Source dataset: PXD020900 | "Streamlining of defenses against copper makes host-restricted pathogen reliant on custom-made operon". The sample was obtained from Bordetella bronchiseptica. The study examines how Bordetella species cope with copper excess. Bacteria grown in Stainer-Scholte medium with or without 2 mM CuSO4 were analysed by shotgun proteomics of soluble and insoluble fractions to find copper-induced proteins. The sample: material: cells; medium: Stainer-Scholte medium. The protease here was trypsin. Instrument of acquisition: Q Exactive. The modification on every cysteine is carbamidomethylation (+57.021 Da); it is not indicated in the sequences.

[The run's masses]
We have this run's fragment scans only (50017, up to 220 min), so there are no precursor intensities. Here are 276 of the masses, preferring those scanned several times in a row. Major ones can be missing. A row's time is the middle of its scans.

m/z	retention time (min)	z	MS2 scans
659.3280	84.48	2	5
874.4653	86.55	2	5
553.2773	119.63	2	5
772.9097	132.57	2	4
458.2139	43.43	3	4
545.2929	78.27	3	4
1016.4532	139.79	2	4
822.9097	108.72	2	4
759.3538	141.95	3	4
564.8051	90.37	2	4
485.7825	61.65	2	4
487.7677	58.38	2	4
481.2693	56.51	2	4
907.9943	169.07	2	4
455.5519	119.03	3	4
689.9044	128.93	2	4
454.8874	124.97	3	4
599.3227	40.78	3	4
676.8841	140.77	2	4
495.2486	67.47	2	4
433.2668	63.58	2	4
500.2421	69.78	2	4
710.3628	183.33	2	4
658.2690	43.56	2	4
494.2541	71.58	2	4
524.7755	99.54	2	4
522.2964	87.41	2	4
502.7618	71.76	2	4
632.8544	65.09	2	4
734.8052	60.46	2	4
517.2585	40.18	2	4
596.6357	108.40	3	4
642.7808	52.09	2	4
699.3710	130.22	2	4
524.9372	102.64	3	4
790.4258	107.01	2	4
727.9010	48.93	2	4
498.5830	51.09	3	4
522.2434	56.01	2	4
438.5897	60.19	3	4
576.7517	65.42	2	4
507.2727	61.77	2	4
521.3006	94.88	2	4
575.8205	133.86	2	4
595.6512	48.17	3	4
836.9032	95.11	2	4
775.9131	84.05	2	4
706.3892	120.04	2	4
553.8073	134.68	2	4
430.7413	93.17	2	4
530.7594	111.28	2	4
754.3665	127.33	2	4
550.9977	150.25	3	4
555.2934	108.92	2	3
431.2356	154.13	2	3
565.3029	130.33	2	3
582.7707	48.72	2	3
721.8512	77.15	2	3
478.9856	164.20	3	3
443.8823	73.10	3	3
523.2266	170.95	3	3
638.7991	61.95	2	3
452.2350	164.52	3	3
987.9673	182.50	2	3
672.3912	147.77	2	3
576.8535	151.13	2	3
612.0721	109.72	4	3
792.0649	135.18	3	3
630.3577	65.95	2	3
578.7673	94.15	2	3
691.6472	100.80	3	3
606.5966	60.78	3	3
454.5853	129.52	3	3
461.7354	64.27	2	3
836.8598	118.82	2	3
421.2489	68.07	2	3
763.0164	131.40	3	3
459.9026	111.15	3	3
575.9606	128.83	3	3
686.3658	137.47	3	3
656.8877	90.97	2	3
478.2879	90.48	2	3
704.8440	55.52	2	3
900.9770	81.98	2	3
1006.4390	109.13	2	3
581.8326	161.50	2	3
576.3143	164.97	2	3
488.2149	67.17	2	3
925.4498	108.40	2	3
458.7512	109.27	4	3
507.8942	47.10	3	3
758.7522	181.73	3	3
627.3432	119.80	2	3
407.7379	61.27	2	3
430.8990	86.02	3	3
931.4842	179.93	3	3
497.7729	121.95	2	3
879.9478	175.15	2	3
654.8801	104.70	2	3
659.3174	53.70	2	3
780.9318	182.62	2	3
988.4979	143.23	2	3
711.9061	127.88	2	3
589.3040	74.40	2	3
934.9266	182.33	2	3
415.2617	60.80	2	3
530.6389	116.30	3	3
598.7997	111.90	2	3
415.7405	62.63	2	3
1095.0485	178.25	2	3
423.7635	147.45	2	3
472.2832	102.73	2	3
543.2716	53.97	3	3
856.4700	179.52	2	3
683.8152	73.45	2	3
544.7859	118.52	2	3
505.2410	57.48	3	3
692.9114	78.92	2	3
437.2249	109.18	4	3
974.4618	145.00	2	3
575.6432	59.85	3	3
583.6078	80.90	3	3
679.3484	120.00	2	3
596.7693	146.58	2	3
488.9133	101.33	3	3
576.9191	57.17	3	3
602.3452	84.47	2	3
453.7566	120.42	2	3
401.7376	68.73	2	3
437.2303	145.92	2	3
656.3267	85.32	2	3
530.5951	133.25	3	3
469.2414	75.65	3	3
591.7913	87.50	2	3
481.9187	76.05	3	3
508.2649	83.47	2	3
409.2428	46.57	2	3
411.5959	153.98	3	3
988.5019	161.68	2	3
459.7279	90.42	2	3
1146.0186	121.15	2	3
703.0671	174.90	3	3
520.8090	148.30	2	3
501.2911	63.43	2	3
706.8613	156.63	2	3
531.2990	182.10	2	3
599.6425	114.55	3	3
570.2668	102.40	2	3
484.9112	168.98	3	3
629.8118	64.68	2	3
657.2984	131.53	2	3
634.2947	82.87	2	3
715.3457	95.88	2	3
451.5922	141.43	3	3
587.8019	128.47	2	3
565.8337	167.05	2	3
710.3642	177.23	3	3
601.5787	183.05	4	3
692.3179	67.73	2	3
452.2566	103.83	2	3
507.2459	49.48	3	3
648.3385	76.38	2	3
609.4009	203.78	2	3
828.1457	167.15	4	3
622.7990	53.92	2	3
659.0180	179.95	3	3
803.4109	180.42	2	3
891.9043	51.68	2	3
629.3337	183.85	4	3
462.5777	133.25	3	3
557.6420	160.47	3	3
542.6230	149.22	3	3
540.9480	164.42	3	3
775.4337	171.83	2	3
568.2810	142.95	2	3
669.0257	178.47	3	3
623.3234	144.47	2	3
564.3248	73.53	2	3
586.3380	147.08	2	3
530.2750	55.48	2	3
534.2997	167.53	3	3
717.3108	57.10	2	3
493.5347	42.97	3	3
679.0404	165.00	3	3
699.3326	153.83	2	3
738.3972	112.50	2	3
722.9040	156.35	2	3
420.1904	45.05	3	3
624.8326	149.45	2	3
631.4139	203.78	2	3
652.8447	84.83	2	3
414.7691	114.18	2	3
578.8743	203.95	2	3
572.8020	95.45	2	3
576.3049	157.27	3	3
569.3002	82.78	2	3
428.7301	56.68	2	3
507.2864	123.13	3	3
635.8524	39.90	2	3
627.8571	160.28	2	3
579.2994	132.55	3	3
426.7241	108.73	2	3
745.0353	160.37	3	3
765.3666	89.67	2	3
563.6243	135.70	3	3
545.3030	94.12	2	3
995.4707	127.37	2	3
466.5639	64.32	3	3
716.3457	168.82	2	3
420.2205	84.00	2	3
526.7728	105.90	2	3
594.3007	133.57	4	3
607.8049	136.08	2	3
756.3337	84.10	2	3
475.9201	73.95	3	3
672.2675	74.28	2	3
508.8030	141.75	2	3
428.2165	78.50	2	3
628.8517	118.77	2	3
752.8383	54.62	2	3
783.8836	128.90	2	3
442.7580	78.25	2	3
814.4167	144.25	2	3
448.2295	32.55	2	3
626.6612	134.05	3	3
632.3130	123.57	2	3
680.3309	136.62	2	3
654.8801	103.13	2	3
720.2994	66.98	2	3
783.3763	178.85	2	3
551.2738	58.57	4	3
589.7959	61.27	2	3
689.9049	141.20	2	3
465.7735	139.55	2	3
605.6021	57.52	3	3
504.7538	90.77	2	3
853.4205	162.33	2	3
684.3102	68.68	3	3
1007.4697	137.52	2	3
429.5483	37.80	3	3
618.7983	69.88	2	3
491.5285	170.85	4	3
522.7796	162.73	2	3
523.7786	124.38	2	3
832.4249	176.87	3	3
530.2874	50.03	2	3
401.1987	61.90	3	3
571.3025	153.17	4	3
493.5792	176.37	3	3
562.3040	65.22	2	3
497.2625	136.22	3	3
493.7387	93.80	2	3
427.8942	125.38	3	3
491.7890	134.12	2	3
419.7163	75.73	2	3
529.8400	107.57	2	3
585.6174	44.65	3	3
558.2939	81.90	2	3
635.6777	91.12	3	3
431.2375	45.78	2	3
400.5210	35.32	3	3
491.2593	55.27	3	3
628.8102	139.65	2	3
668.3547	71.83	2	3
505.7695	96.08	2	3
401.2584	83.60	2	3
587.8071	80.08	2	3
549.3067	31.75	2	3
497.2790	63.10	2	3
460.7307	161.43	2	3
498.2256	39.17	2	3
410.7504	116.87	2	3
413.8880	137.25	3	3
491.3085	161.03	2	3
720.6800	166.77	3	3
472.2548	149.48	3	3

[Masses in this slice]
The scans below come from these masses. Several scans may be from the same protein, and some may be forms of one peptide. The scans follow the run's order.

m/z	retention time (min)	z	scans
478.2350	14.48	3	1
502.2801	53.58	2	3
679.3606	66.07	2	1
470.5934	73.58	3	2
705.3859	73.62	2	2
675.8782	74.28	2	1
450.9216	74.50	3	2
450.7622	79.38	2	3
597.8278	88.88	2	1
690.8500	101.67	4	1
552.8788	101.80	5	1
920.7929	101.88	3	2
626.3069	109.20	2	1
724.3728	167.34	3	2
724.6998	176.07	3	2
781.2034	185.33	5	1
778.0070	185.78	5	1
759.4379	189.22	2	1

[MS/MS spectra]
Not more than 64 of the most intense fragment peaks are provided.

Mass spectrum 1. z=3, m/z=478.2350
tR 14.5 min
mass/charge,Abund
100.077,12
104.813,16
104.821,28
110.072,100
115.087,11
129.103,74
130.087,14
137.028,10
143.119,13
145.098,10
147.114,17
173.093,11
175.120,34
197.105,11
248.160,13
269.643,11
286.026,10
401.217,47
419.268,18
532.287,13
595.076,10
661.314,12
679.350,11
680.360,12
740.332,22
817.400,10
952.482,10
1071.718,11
Candidate peptides:
1) ATGNHIVDSHPER, very strong, 99%
From: Succinate dehydrogenase flavoprotein subunit (sdhA, A0A0H3M136)
Peak annotations: imm(H) at 110.072, a2 at 145.098, b2 at 173.093, y1 at 175.120, y4^2 at 269.643, y3 at 401.217, y6 at 740.332, y8 at 952.482

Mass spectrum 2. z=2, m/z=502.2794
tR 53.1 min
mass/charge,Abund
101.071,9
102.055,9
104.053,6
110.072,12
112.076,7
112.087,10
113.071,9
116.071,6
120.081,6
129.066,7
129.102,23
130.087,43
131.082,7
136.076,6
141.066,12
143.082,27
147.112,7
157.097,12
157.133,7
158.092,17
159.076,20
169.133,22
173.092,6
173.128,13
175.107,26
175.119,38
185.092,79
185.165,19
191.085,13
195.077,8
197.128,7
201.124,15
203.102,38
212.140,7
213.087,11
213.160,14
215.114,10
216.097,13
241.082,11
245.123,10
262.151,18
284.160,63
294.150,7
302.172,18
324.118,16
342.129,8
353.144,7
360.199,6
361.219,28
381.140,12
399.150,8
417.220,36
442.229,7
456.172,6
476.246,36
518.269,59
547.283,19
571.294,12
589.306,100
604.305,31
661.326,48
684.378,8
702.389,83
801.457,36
Candidate peptides:
1) TTVLATGGAGR, very strong, 99%
From: Succinate dehydrogenase flavoprotein subunit (sdhA, A0A0H3M136)
Peak annotations: GA-28 internal at 101.071, imm(R-17) at 112.087, GA internal at 129.066, TG-28 internal at 131.082, TG-18 internal at 141.066, y1-17 at 158.092, TG internal at 159.076, AT internal at 173.092, TV-28 internal at 173.128, a2 at 175.107, y1 at 175.119, b2-18 at 185.092, VL-28 internal at 185.165, TV internal at 201.124, b2 at 203.102, VL internal at 213.160, y2-17 at 215.114, TGG internal at 216.097, b3-18 at 284.160, b3 at 302.172, y4 at 360.199, y5 at 417.220, y6 at 518.269, y7-18 at 571.294, y7 at 589.306, y8-18 at 684.378, y8 at 702.389, y9 at 801.457

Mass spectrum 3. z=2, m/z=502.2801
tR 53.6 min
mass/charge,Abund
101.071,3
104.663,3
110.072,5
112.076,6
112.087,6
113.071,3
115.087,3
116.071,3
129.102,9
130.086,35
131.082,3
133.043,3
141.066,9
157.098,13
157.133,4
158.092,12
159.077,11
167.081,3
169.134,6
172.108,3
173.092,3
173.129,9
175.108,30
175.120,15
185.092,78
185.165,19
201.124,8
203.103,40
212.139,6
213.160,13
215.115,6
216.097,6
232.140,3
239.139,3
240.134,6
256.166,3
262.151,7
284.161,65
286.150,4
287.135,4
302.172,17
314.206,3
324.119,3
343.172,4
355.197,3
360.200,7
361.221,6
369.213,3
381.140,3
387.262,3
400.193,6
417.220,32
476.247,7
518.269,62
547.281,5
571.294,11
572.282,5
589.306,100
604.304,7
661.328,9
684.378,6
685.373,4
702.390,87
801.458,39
Same precursor as scan 2. The peaks in common include that scan's b3, y1, y4, y5, y6, y7, y8 and y9.
Candidate peptides:
1) TTVLATGGAGR, very strong, 99%
From: Succinate dehydrogenase flavoprotein subunit (sdhA, A0A0H3M136)
Peak annotations: imm(R-17) at 112.087, TG-28 internal at 131.082, TG-18 internal at 141.066, y1-17 at 158.092, TG internal at 159.077, AT internal at 173.092, TV-28 internal at 173.129, a2 at 175.108, y1 at 175.120, b2-18 at 185.092, VL-28 internal at 185.165, TV internal at 201.124, b2 at 203.103, VL internal at 213.160, y2-17 at 215.115, TGG internal at 216.097, y2 at 232.140, b3-18 at 284.161, y3-17 at 286.150, ATGG internal at 287.135, b3 at 302.172, TVL internal at 314.206, y4-17 at 343.172, y4 at 360.200, y5-17 at 400.193, y5 at 417.220, y6 at 518.269, y7-18 at 571.294, y7-17 at 572.282, y7 at 589.306, y8-18 at 684.378, y8 at 702.390, y9 at 801.458

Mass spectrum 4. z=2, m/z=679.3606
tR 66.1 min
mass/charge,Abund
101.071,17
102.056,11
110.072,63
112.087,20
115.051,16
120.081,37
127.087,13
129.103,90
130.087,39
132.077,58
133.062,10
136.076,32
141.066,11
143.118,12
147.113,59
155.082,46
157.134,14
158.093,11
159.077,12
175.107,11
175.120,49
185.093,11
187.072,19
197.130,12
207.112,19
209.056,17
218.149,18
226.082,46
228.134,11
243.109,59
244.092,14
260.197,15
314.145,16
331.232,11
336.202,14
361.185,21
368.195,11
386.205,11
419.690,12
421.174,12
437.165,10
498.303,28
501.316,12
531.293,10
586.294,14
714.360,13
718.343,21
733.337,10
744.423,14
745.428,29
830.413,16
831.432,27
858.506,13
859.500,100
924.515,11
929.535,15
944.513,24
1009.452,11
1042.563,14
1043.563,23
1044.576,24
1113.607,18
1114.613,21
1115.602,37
Candidate peptides:
1) GEGGILLNKDGER, very strong, 99%
From: Succinate dehydrogenase flavoprotein subunit (sdhA, A0A0H3M136)
Peak annotations: imm(E) at 102.056, imm(R-17) at 112.087, y1-17 at 158.093, a2 at 159.077, y1 at 175.120, b2 at 187.072, b3-18 at 226.082, b3 at 244.092, y3 at 361.185, y5-18 at 586.294, y6 at 718.343, y7 at 831.432, y8 at 944.513, y10 at 1114.613

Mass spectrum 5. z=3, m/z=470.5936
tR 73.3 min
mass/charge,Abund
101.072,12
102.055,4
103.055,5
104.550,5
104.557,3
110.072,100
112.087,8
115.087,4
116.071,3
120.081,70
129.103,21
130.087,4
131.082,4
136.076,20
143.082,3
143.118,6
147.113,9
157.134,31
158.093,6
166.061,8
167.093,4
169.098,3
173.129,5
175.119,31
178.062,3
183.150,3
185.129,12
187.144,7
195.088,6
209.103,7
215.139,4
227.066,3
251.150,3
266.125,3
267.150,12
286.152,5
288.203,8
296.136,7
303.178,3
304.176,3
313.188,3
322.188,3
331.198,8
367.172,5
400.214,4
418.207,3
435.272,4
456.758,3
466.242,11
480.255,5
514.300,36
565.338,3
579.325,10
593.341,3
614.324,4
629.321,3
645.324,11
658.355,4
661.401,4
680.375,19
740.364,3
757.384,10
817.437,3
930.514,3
Candidate peptides:
1) TGHALLHTLYQR, very strong, 99%
From: Succinate dehydrogenase flavoprotein subunit (sdhA, A0A0H3M136)
Peak annotations: imm(Q) at 101.072, imm(H) at 110.072, imm(R-17) at 112.087, a2 at 131.082, imm(Y) at 136.076, y1-17 at 158.093, y1 at 175.119, GHA internal at 266.125, y2-17 at 286.152, b3 at 296.136, y2 at 303.178, HAL internal at 322.188, b4 at 367.172, y6-18^2 at 400.214, HALL internal at 435.272, y7-18^2 at 456.758, y3 at 466.242, b5 at 480.255, y4 at 579.325, b6 at 593.341, y5 at 680.375, y6 at 817.437, y7 at 930.514

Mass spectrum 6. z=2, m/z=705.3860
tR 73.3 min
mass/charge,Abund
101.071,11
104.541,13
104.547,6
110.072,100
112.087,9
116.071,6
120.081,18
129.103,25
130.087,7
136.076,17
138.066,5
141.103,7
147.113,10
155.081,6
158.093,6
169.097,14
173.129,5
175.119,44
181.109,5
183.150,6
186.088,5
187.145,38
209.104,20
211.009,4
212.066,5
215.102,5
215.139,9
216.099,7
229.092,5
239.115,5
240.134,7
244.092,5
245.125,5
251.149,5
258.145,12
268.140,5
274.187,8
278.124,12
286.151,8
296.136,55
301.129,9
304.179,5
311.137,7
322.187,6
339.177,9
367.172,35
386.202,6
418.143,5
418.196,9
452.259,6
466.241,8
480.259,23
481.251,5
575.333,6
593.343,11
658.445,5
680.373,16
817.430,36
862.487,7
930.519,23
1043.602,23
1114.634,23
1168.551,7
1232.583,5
Same neutral mass as scan 5, at another charge and at about the same time. Shared peaks include scan 5's b4, b5, b6, y1, y3, y5, y6 and y7.
Candidate peptides:
1) TGHALLHTLYQR, very strong, 99%
From: Succinate dehydrogenase flavoprotein subunit (sdhA, A0A0H3M136)
Peak annotations: imm(Q) at 101.071, imm(H) at 110.072, imm(R-17) at 112.087, imm(Y) at 136.076, y1-17 at 158.093, y1 at 175.119, HA-28 internal at 181.109, TL-28 internal at 187.145, HA internal at 209.104, TL internal at 215.139, HT internal at 239.115, LH internal at 251.149, a3 at 268.140, b3-18 at 278.124, y2-17 at 286.151, b3 at 296.136, HAL internal at 322.187, a4 at 339.177, b4 at 367.172, a5 at 452.259, y3 at 466.241, b5 at 480.259, b6-18 at 575.333, b6 at 593.343, y5 at 680.373, y6 at 817.430, y7 at 930.519, y8 at 1043.602, y9 at 1114.634

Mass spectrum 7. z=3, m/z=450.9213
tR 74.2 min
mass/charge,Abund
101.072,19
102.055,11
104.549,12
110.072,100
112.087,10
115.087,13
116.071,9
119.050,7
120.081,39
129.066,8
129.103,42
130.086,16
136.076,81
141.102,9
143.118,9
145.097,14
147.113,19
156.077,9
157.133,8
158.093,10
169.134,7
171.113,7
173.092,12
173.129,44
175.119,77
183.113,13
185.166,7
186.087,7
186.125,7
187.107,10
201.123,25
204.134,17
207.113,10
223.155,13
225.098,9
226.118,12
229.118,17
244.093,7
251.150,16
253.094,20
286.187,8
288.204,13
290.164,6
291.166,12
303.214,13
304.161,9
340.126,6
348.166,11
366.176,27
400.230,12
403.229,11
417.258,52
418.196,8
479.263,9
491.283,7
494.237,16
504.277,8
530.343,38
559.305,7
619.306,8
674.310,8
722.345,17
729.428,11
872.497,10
Candidate peptides:
1) LDHLGADVINKR, very strong, 99%
From: Succinate dehydrogenase flavoprotein subunit (sdhA, A0A0H3M136)
Peak annotations: imm(H) at 110.072, imm(R-17) at 112.087, y1-17 at 158.093, y1 at 175.119, a2 at 201.123, b2 at 229.118, GAD internal at 244.093, y2-17 at 286.187, y2 at 303.214, b6^2 at 304.161, b3-18 at 348.166, b3 at 366.176, y3-17 at 400.230, y3 at 417.258, b4 at 479.263, y4 at 530.343, b7 at 722.345, y8 at 872.497

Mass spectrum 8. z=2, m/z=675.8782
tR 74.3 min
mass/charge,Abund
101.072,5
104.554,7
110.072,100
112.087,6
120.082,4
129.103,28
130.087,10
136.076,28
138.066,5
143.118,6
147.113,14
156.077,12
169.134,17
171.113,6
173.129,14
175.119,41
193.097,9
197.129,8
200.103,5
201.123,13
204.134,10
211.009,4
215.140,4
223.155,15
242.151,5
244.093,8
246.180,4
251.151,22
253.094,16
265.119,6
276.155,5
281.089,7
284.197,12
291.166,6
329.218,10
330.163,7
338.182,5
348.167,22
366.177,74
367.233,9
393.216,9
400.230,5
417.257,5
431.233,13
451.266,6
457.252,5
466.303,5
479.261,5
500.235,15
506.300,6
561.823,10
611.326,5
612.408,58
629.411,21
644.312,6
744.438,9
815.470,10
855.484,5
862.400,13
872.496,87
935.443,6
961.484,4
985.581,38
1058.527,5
The same neutral mass as scan 7, in a different charge state and at about the same time. The peaks in common include scan 7's b3, b4, y1, y3 and y8.
Candidate peptides:
1) LDHLGADVINKR, very strong, 99%
From: Succinate dehydrogenase flavoprotein subunit (sdhA, A0A0H3M136)
Peak annotations: imm(H) at 110.072, imm(R-17) at 112.087, LG-28 internal at 143.118, LG internal at 171.113, y1 at 175.119, a2 at 201.123, HL-28 internal at 223.155, LGA internal at 242.151, GAD internal at 244.093, HL internal at 251.151, DH internal at 253.094, a3 at 338.182, b3-18 at 348.167, b3 at 366.177, y3-17 at 400.230, y3 at 417.257, a4 at 451.266, b4 at 479.261, y10^2 at 561.823, y5 at 629.411, y6 at 744.438, y7 at 815.470, y8 at 872.496, y9 at 985.581

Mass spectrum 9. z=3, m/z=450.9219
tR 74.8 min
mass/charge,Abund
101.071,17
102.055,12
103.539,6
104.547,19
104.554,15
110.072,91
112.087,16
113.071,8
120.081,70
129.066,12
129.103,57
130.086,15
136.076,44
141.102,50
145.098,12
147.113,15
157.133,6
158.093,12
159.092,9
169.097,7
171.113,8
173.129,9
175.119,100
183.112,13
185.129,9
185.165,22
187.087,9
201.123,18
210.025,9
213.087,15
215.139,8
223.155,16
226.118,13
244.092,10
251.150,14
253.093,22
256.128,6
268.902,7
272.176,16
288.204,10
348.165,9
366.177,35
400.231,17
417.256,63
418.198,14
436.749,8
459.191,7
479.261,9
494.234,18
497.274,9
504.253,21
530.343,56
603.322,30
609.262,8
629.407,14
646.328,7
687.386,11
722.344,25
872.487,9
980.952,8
Same precursor as scan 7. The peaks in common include scan 7's b3, b4, b7, y1, y3, y4 and y8.
Candidate peptides:
1) LDHLGADVINKR, very strong, 99%
From: Succinate dehydrogenase flavoprotein subunit (sdhA, A0A0H3M136)
Peak annotations: imm(H) at 110.072, imm(R-17) at 112.087, y1-17 at 158.093, y1 at 175.119, a2 at 201.123, GAD internal at 244.092, b3-18 at 348.165, b3 at 366.177, y3-17 at 400.231, y3 at 417.256, y8^2 at 436.749, b4 at 479.261, y4 at 530.343, y5 at 629.407, b7 at 722.344, y8 at 872.487

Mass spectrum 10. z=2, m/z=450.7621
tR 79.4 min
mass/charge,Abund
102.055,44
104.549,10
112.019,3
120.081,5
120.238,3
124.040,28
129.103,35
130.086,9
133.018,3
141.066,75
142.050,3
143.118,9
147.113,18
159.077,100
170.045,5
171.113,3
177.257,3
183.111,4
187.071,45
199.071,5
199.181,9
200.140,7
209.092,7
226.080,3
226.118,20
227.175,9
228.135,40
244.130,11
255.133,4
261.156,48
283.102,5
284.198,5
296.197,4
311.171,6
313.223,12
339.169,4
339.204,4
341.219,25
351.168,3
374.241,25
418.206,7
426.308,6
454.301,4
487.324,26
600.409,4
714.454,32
Against scan 4, this peptide measures about 457.20 Da lighter. The peaks in common include that scan's b2. Shifted by that mass: that scan's y7 to 374.241 (y3 here), y8 to 487.324 (y4 here).
Candidate peptides:
1) GEGGILLNK, very strong, 99%
From: Succinate dehydrogenase flavoprotein subunit (sdhA, A0A0H3M136)
Peak annotations: imm(E) at 102.055, y1-18 at 129.103, y1-17 at 130.086, GI-28 internal at 143.118, y1 at 147.113, a2 at 159.077, GI internal at 171.113, b2 at 187.071, IL-28 internal at 199.181, LN-28 internal at 200.140, b3-18 at 226.080, IL internal at 227.175, LN internal at 228.135, y2-17 at 244.130, y2 at 261.156, b4-18 at 283.102, GIL internal at 284.198, LLN internal at 341.219, y3 at 374.241, ILLN internal at 454.301, y4 at 487.324, y5 at 600.409, y7 at 714.454

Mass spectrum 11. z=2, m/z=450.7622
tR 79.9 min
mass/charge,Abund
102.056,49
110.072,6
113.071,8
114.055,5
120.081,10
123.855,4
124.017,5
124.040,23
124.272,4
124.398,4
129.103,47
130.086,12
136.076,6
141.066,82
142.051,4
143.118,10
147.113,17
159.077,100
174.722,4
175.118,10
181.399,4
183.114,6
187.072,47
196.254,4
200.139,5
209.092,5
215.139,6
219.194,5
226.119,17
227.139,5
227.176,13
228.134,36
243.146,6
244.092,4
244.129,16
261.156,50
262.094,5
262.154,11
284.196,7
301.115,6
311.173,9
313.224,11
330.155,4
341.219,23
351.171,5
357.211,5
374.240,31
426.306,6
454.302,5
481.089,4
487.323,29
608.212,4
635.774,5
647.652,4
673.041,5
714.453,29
Same precursor as scan 10. The peaks in common include scan 10's b2, y1, y2, y3, y4 and y7.
Candidate peptides:
1) GEGGILLNK, very strong, 99%
From: Succinate dehydrogenase flavoprotein subunit (sdhA, A0A0H3M136)
Peak annotations: imm(E) at 102.056, y1-18 at 129.103, y1-17 at 130.086, y1 at 147.113, a2 at 159.077, b2 at 187.072, LN-28 internal at 200.139, IL internal at 227.176, LN internal at 228.134, y2-18 at 243.146, b3 at 244.092, y2-17 at 244.129, y2 at 261.156, GIL internal at 284.196, b4 at 301.115, LLN internal at 341.219, y3-17 at 357.211, y3 at 374.240, ILLN internal at 454.302, y4 at 487.323, y7 at 714.453

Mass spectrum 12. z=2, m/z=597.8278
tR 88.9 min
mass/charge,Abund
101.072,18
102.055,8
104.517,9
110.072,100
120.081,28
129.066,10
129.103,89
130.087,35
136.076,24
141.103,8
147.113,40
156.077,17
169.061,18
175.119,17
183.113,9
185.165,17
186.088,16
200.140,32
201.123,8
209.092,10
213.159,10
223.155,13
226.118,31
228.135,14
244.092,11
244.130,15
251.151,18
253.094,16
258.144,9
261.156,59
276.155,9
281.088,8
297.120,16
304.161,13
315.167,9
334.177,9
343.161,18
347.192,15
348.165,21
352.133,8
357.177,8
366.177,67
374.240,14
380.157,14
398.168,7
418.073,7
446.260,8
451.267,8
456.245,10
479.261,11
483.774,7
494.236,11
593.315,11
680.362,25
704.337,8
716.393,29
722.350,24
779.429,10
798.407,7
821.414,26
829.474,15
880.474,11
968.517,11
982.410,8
Relative to scan 8, this peptide measures about 156.10 Da lighter. The peaks in common include scan 8's b3 and b4. Moved by the same mass, divided by the ion's charge: that scan's y3 to 261.156 (y2 here), y8 to 716.393 (y7 here), y9 to 829.474 (y8 here), y10^2 to 483.774 (y9^2 here).
Candidate peptides:
1) LDHLGADVINK, very strong, 99%
From: Succinate dehydrogenase flavoprotein subunit (sdhA, A0A0H3M136)
Peak annotations: GA-28 internal at 101.072, imm(H) at 110.072, GA internal at 129.066, y1-18 at 129.103, y1-17 at 130.087, y1 at 147.113, VI-28 internal at 185.165, IN-28 internal at 200.140, a2 at 201.123, VI internal at 213.159, HL-28 internal at 223.155, IN internal at 228.135, GAD internal at 244.092, y2-17 at 244.130, HL internal at 251.151, DH internal at 253.094, y2 at 261.156, b6^2 at 304.161, GADV internal at 343.161, b3-18 at 348.165, LGAD internal at 357.177, b3 at 366.177, y3 at 374.240, a4 at 451.267, b4 at 479.261, y9^2 at 483.774, b7-18 at 704.337, y7 at 716.393, b7 at 722.350, b8 at 821.414, y8 at 829.474

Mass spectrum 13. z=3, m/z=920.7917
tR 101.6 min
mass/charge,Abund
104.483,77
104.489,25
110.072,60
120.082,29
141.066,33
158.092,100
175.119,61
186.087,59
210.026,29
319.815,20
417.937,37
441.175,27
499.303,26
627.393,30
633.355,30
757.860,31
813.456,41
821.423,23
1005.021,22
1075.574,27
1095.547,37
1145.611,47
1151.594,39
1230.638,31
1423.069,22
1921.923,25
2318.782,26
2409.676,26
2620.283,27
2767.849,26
Candidate peptides:
1) NADGTIYQRPFGGHTANFGEKPVQR, strong, 90%
From: Succinate dehydrogenase flavoprotein subunit (sdhA, A0A0H3M136)
Peak annotations: imm(H) at 110.072, imm(F) at 120.082, a2 at 158.092, y1 at 175.119, b2 at 186.087, b5-18 at 441.175, y4 at 499.303, y5 at 627.393, b14^2 at 757.860, y7 at 813.456, y18-17^2 at 1005.021, y10 at 1145.611, y20^2 at 1151.594, y22^2 at 1230.638

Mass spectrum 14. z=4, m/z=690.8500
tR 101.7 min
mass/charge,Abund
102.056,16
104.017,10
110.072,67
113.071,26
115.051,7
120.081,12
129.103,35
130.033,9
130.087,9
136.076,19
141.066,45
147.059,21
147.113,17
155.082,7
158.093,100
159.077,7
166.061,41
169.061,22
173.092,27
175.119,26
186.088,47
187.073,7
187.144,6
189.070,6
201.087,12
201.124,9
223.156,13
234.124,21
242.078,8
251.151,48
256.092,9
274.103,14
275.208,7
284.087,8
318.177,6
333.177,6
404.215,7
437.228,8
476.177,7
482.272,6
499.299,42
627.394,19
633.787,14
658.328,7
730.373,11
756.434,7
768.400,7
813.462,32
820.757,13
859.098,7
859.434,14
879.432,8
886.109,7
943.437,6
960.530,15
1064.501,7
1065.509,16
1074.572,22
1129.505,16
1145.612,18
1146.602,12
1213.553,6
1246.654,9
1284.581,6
The same neutral mass as scan 13, in a different charge state and at about the same time. The peaks in common include scan 13's b2, y1, y4, y5, y7 and y10.
Candidate peptides:
1) NADGTIYQRPFGGHTANFGEKPVQR, strong, 90%
From: Succinate dehydrogenase flavoprotein subunit (sdhA, A0A0H3M136)
Peak annotations: imm(E) at 102.056, imm(H) at 110.072, GG internal at 115.051, imm(F) at 120.081, imm(Y) at 136.076, GT-18 internal at 141.066, TA-18 internal at 155.082, a2 at 158.093, GT internal at 159.077, b2-17 at 169.061, TA internal at 173.092, y1 at 175.119, b2 at 186.088, AD internal at 187.073, DGT-18 internal at 256.092, DGT internal at 274.103, b3-17 at 284.087, y4-17 at 482.272, y4 at 499.299, y5 at 627.394, y19^3 at 730.373, y6 at 756.434, y7 at 813.462, y22^3 at 820.757, y23^3 at 859.098, y23^3 13C at 859.434, y8 at 960.530, y9 at 1074.572, y10 at 1145.612, y11 at 1246.654

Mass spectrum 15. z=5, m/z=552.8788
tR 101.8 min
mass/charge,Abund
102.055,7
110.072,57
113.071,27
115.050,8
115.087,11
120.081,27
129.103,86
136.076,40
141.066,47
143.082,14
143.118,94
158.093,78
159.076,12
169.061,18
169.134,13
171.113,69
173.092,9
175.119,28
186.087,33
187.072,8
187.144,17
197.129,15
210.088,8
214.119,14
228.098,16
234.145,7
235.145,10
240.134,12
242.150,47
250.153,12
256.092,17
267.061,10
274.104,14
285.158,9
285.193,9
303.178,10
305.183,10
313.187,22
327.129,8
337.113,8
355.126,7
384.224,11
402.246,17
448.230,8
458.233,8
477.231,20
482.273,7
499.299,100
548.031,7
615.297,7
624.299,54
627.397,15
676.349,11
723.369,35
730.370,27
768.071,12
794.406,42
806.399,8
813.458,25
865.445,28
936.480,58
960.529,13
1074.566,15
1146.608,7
Same neutral mass as scan 13, at another charge and at about the same time. The peaks in common include that scan's b2, y1, y4, y5 and y7.
Candidate peptides:
1) NADGTIYQRPFGGHTANFGEKPVQR, strong, 90%
From: Succinate dehydrogenase flavoprotein subunit (sdhA, A0A0H3M136)
Peak annotations: imm(E) at 102.055, imm(H) at 110.072, imm(F) at 120.081, imm(Y) at 136.076, a2 at 158.093, b2-17 at 169.061, y1 at 175.119, b2 at 186.087, y4^2 at 250.153, DGT-18 internal at 256.092, DGT internal at 274.104, y2 at 303.178, y3 at 402.246, YQR internal at 448.230, y4-17 at 482.273, y4 at 499.299, y5 at 627.397, y19^3 at 730.370, y20^3 at 768.071, y7 at 813.458, y8 at 960.529, y9 at 1074.566
Looks chimeric with: AVAAAVFGDASK (2+), giving b2 at 171.113, y2 at 234.145, b3 at 242.150, y3 at 305.183, b4 at 313.187, b5 at 384.224, y5 at 477.231, y6 at 624.299, y7 at 723.369, y8 at 794.406, y9 at 865.445, y10 at 936.480

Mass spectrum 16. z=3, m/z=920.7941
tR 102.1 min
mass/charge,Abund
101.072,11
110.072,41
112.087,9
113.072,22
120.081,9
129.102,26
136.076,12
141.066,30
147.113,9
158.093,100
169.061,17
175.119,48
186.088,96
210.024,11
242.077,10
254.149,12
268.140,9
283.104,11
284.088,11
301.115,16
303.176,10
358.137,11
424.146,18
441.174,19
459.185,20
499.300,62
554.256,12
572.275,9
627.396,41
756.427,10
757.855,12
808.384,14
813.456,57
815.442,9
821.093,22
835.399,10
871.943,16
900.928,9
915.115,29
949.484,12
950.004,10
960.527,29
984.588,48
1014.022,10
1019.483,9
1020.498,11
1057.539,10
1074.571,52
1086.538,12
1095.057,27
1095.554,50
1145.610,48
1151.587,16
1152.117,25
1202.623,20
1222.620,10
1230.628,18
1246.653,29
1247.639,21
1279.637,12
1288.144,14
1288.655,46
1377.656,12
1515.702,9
Same neutral mass as scan 15, at another charge and at about the same time. The peaks in common include that scan's b2, y1, y2, y4, y5, y7, y8 and y9.
Candidate peptides:
1) NADGTIYQRPFGGHTANFGEKPVQR, very strong, 99%
From: Succinate dehydrogenase flavoprotein subunit (sdhA, A0A0H3M136)
Peak annotations: imm(Q) at 101.072, imm(H) at 110.072, imm(R-17) at 112.087, imm(F) at 120.081, imm(Y) at 136.076, a2 at 158.093, b2-17 at 169.061, y1 at 175.119, b2 at 186.088, b3-18 at 283.104, b3-17 at 284.088, b3 at 301.115, y2 at 303.176, b4 at 358.137, b5-18 at 441.174, b5 at 459.185, y4 at 499.300, b6-18 at 554.256, b6 at 572.275, y5 at 627.396, y6 at 756.427, b14^2 at 757.855, b15^2 at 808.384, y7 at 813.456, b16-17^2 at 835.399, b17^2 at 900.928, p-17^3 at 915.115, y17^2 at 949.484, y8 at 960.527, b9 at 1019.483, y9-17 at 1057.539, y9 at 1074.571, y19-17^2 at 1086.538, y19^2 at 1095.057, y19^2 13C at 1095.554, y10 at 1145.610, y20^2 at 1151.587, y22^2 at 1230.628, y11 at 1246.653, y23-17^2 at 1279.637, y23^2 at 1288.144, b13 at 1377.656

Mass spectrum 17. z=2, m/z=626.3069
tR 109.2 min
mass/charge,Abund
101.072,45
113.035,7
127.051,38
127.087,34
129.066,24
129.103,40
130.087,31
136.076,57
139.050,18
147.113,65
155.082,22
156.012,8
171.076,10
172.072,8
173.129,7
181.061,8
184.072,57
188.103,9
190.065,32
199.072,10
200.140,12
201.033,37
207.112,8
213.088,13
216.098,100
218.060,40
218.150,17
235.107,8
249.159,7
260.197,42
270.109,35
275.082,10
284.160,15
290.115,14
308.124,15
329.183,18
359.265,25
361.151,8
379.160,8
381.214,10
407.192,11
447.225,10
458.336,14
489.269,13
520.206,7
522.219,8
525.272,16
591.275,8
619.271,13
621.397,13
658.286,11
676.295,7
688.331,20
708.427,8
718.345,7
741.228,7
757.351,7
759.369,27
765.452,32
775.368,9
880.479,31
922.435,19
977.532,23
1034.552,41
Candidate peptides:
1) GCGPDGSYVVLK, very strong, 99%
From: Succinate dehydrogenase flavoprotein subunit (sdhA, A0A0H3M136)
Peak annotations: y1-18 at 129.103, y1-17 at 130.087, imm(Y) at 136.076, y1 at 147.113, a2 at 190.065, b2 at 218.060, y2 at 260.197, GPD internal at 270.109, b3 at 275.082, GSY-18 internal at 290.115, GSY internal at 308.124, y3 at 359.265, GSYV internal at 407.192, y4 at 458.336, y9^2 at 489.269, PDGSY internal at 520.206, PDGSYV internal at 619.271, y5 at 621.397, y6 at 708.427, y7 at 765.452, y8 at 880.479, y9 at 977.532, y10 at 1034.552
Looks chimeric with: TNLYAYGSYAK (2+), giving b2 at 216.098, y2 at 218.150, b3 at 329.183, y3 at 381.214, y6 at 688.331, y7 at 759.369, y8 at 922.435

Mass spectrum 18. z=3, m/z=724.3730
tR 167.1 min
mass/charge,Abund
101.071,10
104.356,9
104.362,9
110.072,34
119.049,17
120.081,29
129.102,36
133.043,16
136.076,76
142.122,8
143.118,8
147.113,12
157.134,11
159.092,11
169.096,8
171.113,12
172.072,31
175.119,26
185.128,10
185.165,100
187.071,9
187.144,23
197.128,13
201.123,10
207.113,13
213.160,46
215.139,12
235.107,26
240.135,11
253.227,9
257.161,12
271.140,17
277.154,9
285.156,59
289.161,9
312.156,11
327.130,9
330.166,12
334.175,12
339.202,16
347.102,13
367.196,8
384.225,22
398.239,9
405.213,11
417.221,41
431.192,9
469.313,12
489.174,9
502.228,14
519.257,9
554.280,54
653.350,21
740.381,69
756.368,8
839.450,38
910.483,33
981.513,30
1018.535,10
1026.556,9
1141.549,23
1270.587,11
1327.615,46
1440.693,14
Candidate peptides:
1) IVNGLYAIGECAAVSVHGANR, very strong, 99%
From: Succinate dehydrogenase flavoprotein subunit (sdhA, A0A0H3M136)
Peak annotations: imm(H) at 110.072, imm(C(cam)) at 133.043, imm(Y) at 136.076, GL-28 internal at 143.118, AI-28 internal at 157.134, GL internal at 171.113, NG internal at 172.072, y1 at 175.119, AI internal at 185.128, a2 at 185.165, GE internal at 187.071, YA-28 internal at 207.113, b2 at 213.160, YA internal at 235.107, VNG internal at 271.140, LY internal at 277.154, NGL internal at 285.156, y2 at 289.161, GLY internal at 334.175, GEC internal at 347.102, b4-17 at 367.196, b4 at 384.225, GLYA internal at 405.213, y4 at 417.221, y5 at 554.280, y6 at 653.350, y7 at 740.381, y15^2 at 756.368, y8 at 839.450, y9 at 910.483, y10 at 981.513, y11 at 1141.549, y12 at 1270.587, y13 at 1327.615, y14 at 1440.693

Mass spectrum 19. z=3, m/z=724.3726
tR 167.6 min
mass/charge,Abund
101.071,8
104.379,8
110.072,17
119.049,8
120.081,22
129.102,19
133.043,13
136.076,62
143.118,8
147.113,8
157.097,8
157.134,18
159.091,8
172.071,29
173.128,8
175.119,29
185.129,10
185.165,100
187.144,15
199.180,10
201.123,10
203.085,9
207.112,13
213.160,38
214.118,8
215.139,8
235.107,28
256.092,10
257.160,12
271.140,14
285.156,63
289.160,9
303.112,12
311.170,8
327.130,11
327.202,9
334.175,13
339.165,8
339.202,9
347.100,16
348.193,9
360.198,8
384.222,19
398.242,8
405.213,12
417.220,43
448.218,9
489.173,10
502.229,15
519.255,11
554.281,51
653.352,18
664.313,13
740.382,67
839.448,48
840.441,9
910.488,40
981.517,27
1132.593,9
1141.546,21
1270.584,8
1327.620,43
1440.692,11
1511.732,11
Same precursor as scan 18. Shared peaks include scan 18's y7, y8, y9, y10, y11, y12, y13 and y14.
Candidate peptides:
1) IVNGLYAIGECAAVSVHGANR, very strong, 99%
From: Succinate dehydrogenase flavoprotein subunit (sdhA, A0A0H3M136)
Peak annotations: imm(H) at 110.072, imm(C(cam)) at 133.043, imm(Y) at 136.076, AI-28 internal at 157.134, NG internal at 172.071, y1 at 175.119, AI internal at 185.129, a2 at 185.165, YA-28 internal at 207.112, b2 at 213.160, VN internal at 214.118, YA internal at 235.107, VNG internal at 271.140, NGL internal at 285.156, y2 at 289.160, CAA internal at 303.112, b3 at 327.202, GLY internal at 334.175, GEC internal at 347.100, LYA internal at 348.193, y3 at 360.198, b4 at 384.222, GLYA internal at 405.213, y4 at 417.220, NGLY internal at 448.218, y5 at 554.281, y6 at 653.352, y13^2 at 664.313, y7 at 740.382, y8 at 839.448, y9 at 910.488, y10 at 981.517, y11 at 1141.546, y12 at 1270.584, y13 at 1327.620, y14 at 1440.692, y15 at 1511.732

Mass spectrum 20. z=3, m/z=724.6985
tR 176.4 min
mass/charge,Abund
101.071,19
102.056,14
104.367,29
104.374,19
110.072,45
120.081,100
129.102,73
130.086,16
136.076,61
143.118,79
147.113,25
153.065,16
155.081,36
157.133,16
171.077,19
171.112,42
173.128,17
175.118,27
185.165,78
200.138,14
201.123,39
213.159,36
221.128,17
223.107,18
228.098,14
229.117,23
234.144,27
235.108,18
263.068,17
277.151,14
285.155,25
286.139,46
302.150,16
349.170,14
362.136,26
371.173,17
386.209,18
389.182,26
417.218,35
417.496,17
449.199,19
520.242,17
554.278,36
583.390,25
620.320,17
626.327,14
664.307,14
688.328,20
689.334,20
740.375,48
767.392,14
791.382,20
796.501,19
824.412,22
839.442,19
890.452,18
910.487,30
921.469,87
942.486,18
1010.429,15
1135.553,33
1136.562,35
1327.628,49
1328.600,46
Compared with scan 18, this peptide measures about 0.98 Da heavier. The peaks in common include scan 18's b2, y1, y4, y5, y7, y8, y9 and y13.
Candidate peptides:
1) IVN(+0.98)GLYAIGECAAVSVHGANR, moderate, 80%
From: Succinate dehydrogenase flavoprotein subunit (sdhA, A0A0H3M136), if the peptide is right
Peak annotations: imm(E) at 102.056, imm(H) at 110.072, imm(Y) at 136.076, y1 at 175.118, a2 at 185.165, b2 at 213.159, N(+0.98)GL internal at 286.139, y4 at 417.218, N(+0.98)GLY internal at 449.199, y5 at 554.278, y13^2 at 664.307, y7 at 740.375, y8 at 839.442, y9 at 910.487, b19^2 at 942.486, y13 at 1327.628

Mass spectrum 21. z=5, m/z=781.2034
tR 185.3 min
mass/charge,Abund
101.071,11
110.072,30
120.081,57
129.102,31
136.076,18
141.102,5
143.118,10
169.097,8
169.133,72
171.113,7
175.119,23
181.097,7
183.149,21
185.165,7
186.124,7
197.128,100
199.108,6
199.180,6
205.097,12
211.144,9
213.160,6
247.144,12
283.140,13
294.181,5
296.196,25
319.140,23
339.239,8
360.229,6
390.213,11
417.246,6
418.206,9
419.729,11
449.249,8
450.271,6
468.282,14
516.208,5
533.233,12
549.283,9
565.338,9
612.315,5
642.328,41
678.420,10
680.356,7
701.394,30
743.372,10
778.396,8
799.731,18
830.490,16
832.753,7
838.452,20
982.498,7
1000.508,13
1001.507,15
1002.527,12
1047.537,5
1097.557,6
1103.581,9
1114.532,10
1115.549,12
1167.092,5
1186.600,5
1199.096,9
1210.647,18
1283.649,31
Candidate peptides:
1) FGNVDPIKEPIPVVPTIHYQM(+15.99)GGIPANYHGQVLER, very strong, 99%
From: Succinate dehydrogenase flavoprotein subunit (sdhA, A0A0H3M136)
Peak annotations: imm(Q) at 101.071, imm(H) at 110.072, imm(F) at 120.081, imm(Y) at 136.076, PA-28 internal at 141.102, GI-28 internal at 143.118, PA internal at 169.097, PV-28 internal at 169.133, GI internal at 171.113, y1 at 175.119, PT-18 internal at 181.097, PI-28 internal at 183.149, VL-28 internal at 185.165, PV internal at 197.128, PT internal at 199.108, b2 at 205.097, PI internal at 211.144, VL internal at 213.160, PAN internal at 283.140, PVV internal at 296.196, b3 at 319.140, PIK internal at 339.239, a4 at 390.213, y3 at 417.246, b4 at 418.206, y7^2 at 419.729, PTIH internal at 449.249, PIKE internal at 468.282, b5-17 at 516.208, b5 at 533.233, b10^2 at 549.283, PIKEP internal at 565.338, PTIHY internal at 612.315, y11^2 at 642.328, PIKEPI internal at 678.420, y6 at 701.394, b7 at 743.372, y21^3 at 799.731, y22^3 at 832.753, y7 at 838.452, b9-18 at 982.498, b9 at 1000.508, y8 at 1001.507, b10 at 1097.557, y9 at 1115.549, y21-64^2 at 1167.092, y10 at 1186.600, y21^2 at 1199.096, b11 at 1210.647, y11 at 1283.649

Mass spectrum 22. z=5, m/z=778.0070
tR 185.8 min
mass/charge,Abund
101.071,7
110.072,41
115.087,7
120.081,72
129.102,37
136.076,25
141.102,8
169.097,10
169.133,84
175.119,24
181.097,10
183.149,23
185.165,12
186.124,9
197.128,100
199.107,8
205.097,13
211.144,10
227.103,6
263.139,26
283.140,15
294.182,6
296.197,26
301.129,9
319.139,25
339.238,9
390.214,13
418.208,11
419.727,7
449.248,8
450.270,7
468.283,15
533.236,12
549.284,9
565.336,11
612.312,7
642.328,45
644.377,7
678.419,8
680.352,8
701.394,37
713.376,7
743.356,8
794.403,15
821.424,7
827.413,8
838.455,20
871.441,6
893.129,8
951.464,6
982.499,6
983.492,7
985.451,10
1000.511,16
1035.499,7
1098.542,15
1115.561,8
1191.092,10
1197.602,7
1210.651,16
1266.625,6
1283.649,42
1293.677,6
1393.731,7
Against scan 21, this peptide measures about 15.98 Da lighter. Shared peaks include that scan's b11, y1, y6, y7, y7^2, y9, y11 and y11^2. Shifted by that mass, divided by the ion's charge: scan 21's y21^2 to 1191.092, y21^3 to 794.403, y22^3 to 827.413.
Candidate peptides:
1) FGNVDPIKEPIPVVPTIHYQMGGIPANYHGQVLER, very strong, 99%
From: Succinate dehydrogenase flavoprotein subunit (sdhA, A0A0H3M136)
Peak annotations: imm(Q) at 101.071, imm(H) at 110.072, imm(F) at 120.081, imm(Y) at 136.076, PA-28 internal at 141.102, PA internal at 169.097, PV-28 internal at 169.133, y1 at 175.119, PT-18 internal at 181.097, PI-28 internal at 183.149, PV internal at 197.128, PT internal at 199.107, b2 at 205.097, PI internal at 211.144, EP internal at 227.103, PAN internal at 283.140, PVV internal at 296.197, b3-18 at 301.129, b3 at 319.139, PIK internal at 339.238, a4 at 390.214, b4 at 418.208, y7^2 at 419.727, PTIH internal at 449.248, PIKE internal at 468.283, b5 at 533.236, b10^2 at 549.284, PIKEP internal at 565.336, PTIHY internal at 612.312, y11^2 at 642.328, y5 at 644.377, PIKEPI internal at 678.419, y6 at 701.394, y21^3 at 794.403, y22^3 at 827.413, y7 at 838.455, b9-18 at 982.499, b9-17 at 983.492, b9 at 1000.511, y18^2 at 1035.499, y9-17 at 1098.542, y9 at 1115.561, y21^2 at 1191.092, b11 at 1210.651, y11-17 at 1266.625, y11 at 1283.649, b24-17^2 at 1293.677

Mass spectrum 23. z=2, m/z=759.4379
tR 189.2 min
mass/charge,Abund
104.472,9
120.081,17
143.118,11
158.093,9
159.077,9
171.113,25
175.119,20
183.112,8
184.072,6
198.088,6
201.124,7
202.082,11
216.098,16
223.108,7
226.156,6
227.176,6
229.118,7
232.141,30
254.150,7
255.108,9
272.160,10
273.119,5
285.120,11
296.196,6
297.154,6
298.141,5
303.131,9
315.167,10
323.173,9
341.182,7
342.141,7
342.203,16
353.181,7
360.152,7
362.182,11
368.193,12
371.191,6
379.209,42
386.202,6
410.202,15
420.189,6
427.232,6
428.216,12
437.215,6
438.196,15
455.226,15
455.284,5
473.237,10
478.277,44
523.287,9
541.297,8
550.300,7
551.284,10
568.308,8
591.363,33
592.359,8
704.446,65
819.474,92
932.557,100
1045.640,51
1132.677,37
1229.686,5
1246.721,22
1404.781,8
Candidate peptides:
1) LGTNSLLDLIVFGR, very strong, 99%
From: Succinate dehydrogenase flavoprotein subunit (sdhA, A0A0H3M136)
Peak annotations: imm(F) at 120.081, a2 at 143.118, y1-17 at 158.093, GT internal at 159.077, b2 at 171.113, y1 at 175.119, SL-18 internal at 183.112, NS-18 internal at 184.072, TN-18 internal at 198.088, SL internal at 201.124, NS internal at 202.082, TN internal at 216.098, LL internal at 227.176, LD internal at 229.118, y2 at 232.141, b3-18 at 254.150, GTN-18 internal at 255.108, b3 at 272.160, GTN internal at 273.119, TNS-18 internal at 285.120, NSL-18 internal at 297.154, TNS internal at 303.131, NSL internal at 315.167, LLD internal at 342.203, GTNS internal at 360.152, y3-17 at 362.182, b4-18 at 368.193, y3 at 379.209, b4 at 386.202, b5-18 at 455.226, LLDL internal at 455.284, b5 at 473.237, y4 at 478.277, b6-18 at 568.308, y5 at 591.363, y6 at 704.446, y7 at 819.474, y8 at 932.557, y9 at 1045.640, y10 at 1132.677, y11-17 at 1229.686, y11 at 1246.721, y13 at 1404.781

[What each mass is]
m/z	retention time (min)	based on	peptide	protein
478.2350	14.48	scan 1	ATGNHIVDSHPER	sdhA
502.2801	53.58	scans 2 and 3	TTVLATGGAGR	sdhA
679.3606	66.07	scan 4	GEGGILLNKDGER	sdhA
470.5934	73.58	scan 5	TGHALLHTLYQR	sdhA
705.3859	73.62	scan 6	TGHALLHTLYQR	sdhA
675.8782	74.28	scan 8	LDHLGADVINKR	sdhA
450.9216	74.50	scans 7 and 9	LDHLGADVINKR	sdhA
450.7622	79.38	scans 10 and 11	GEGGILLNK	sdhA
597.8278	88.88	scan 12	LDHLGADVINK	sdhA
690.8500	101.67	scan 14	NADGTIYQRPFGGHTANFGEKPVQR	sdhA
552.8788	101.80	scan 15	NADGTIYQRPFGGHTANFGEKPVQR	sdhA
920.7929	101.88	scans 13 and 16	NADGTIYQRPFGGHTANFGEKPVQR	sdhA
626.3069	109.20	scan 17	GCGPDGSYVVLK	sdhA
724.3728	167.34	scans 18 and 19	IVNGLYAIGECAAVSVHGANR	sdhA
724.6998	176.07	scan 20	IVN(+0.98)GLYAIGECAAVSVHGANR (uncertain)	sdhA, if the peptide is right
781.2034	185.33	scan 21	FGNVDPIKEPIPVVPTIHYQM(+15.99)GGIPANYHGQVLER	sdhA
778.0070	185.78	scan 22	FGNVDPIKEPIPVVPTIHYQMGGIPANYHGQVLER	sdhA
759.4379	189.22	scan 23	LGTNSLLDLIVFGR	sdhA

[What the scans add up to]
- Scans 1, 2, 3, 4, 5, 6, 7, 8, 9, 10, 11, 12, 13, 14, 15, 16, 17, 18, 19, 21, 22 and 23: 12 peptides of Succinate dehydrogenase flavoprotein subunit (sdhA, A0A0H3M136). These scans cover residues 114-138, 146-157, 202-212, 264-276, 307-330, 341-375 and 382-429 of its 592 residues. Scan 20 may belong here too.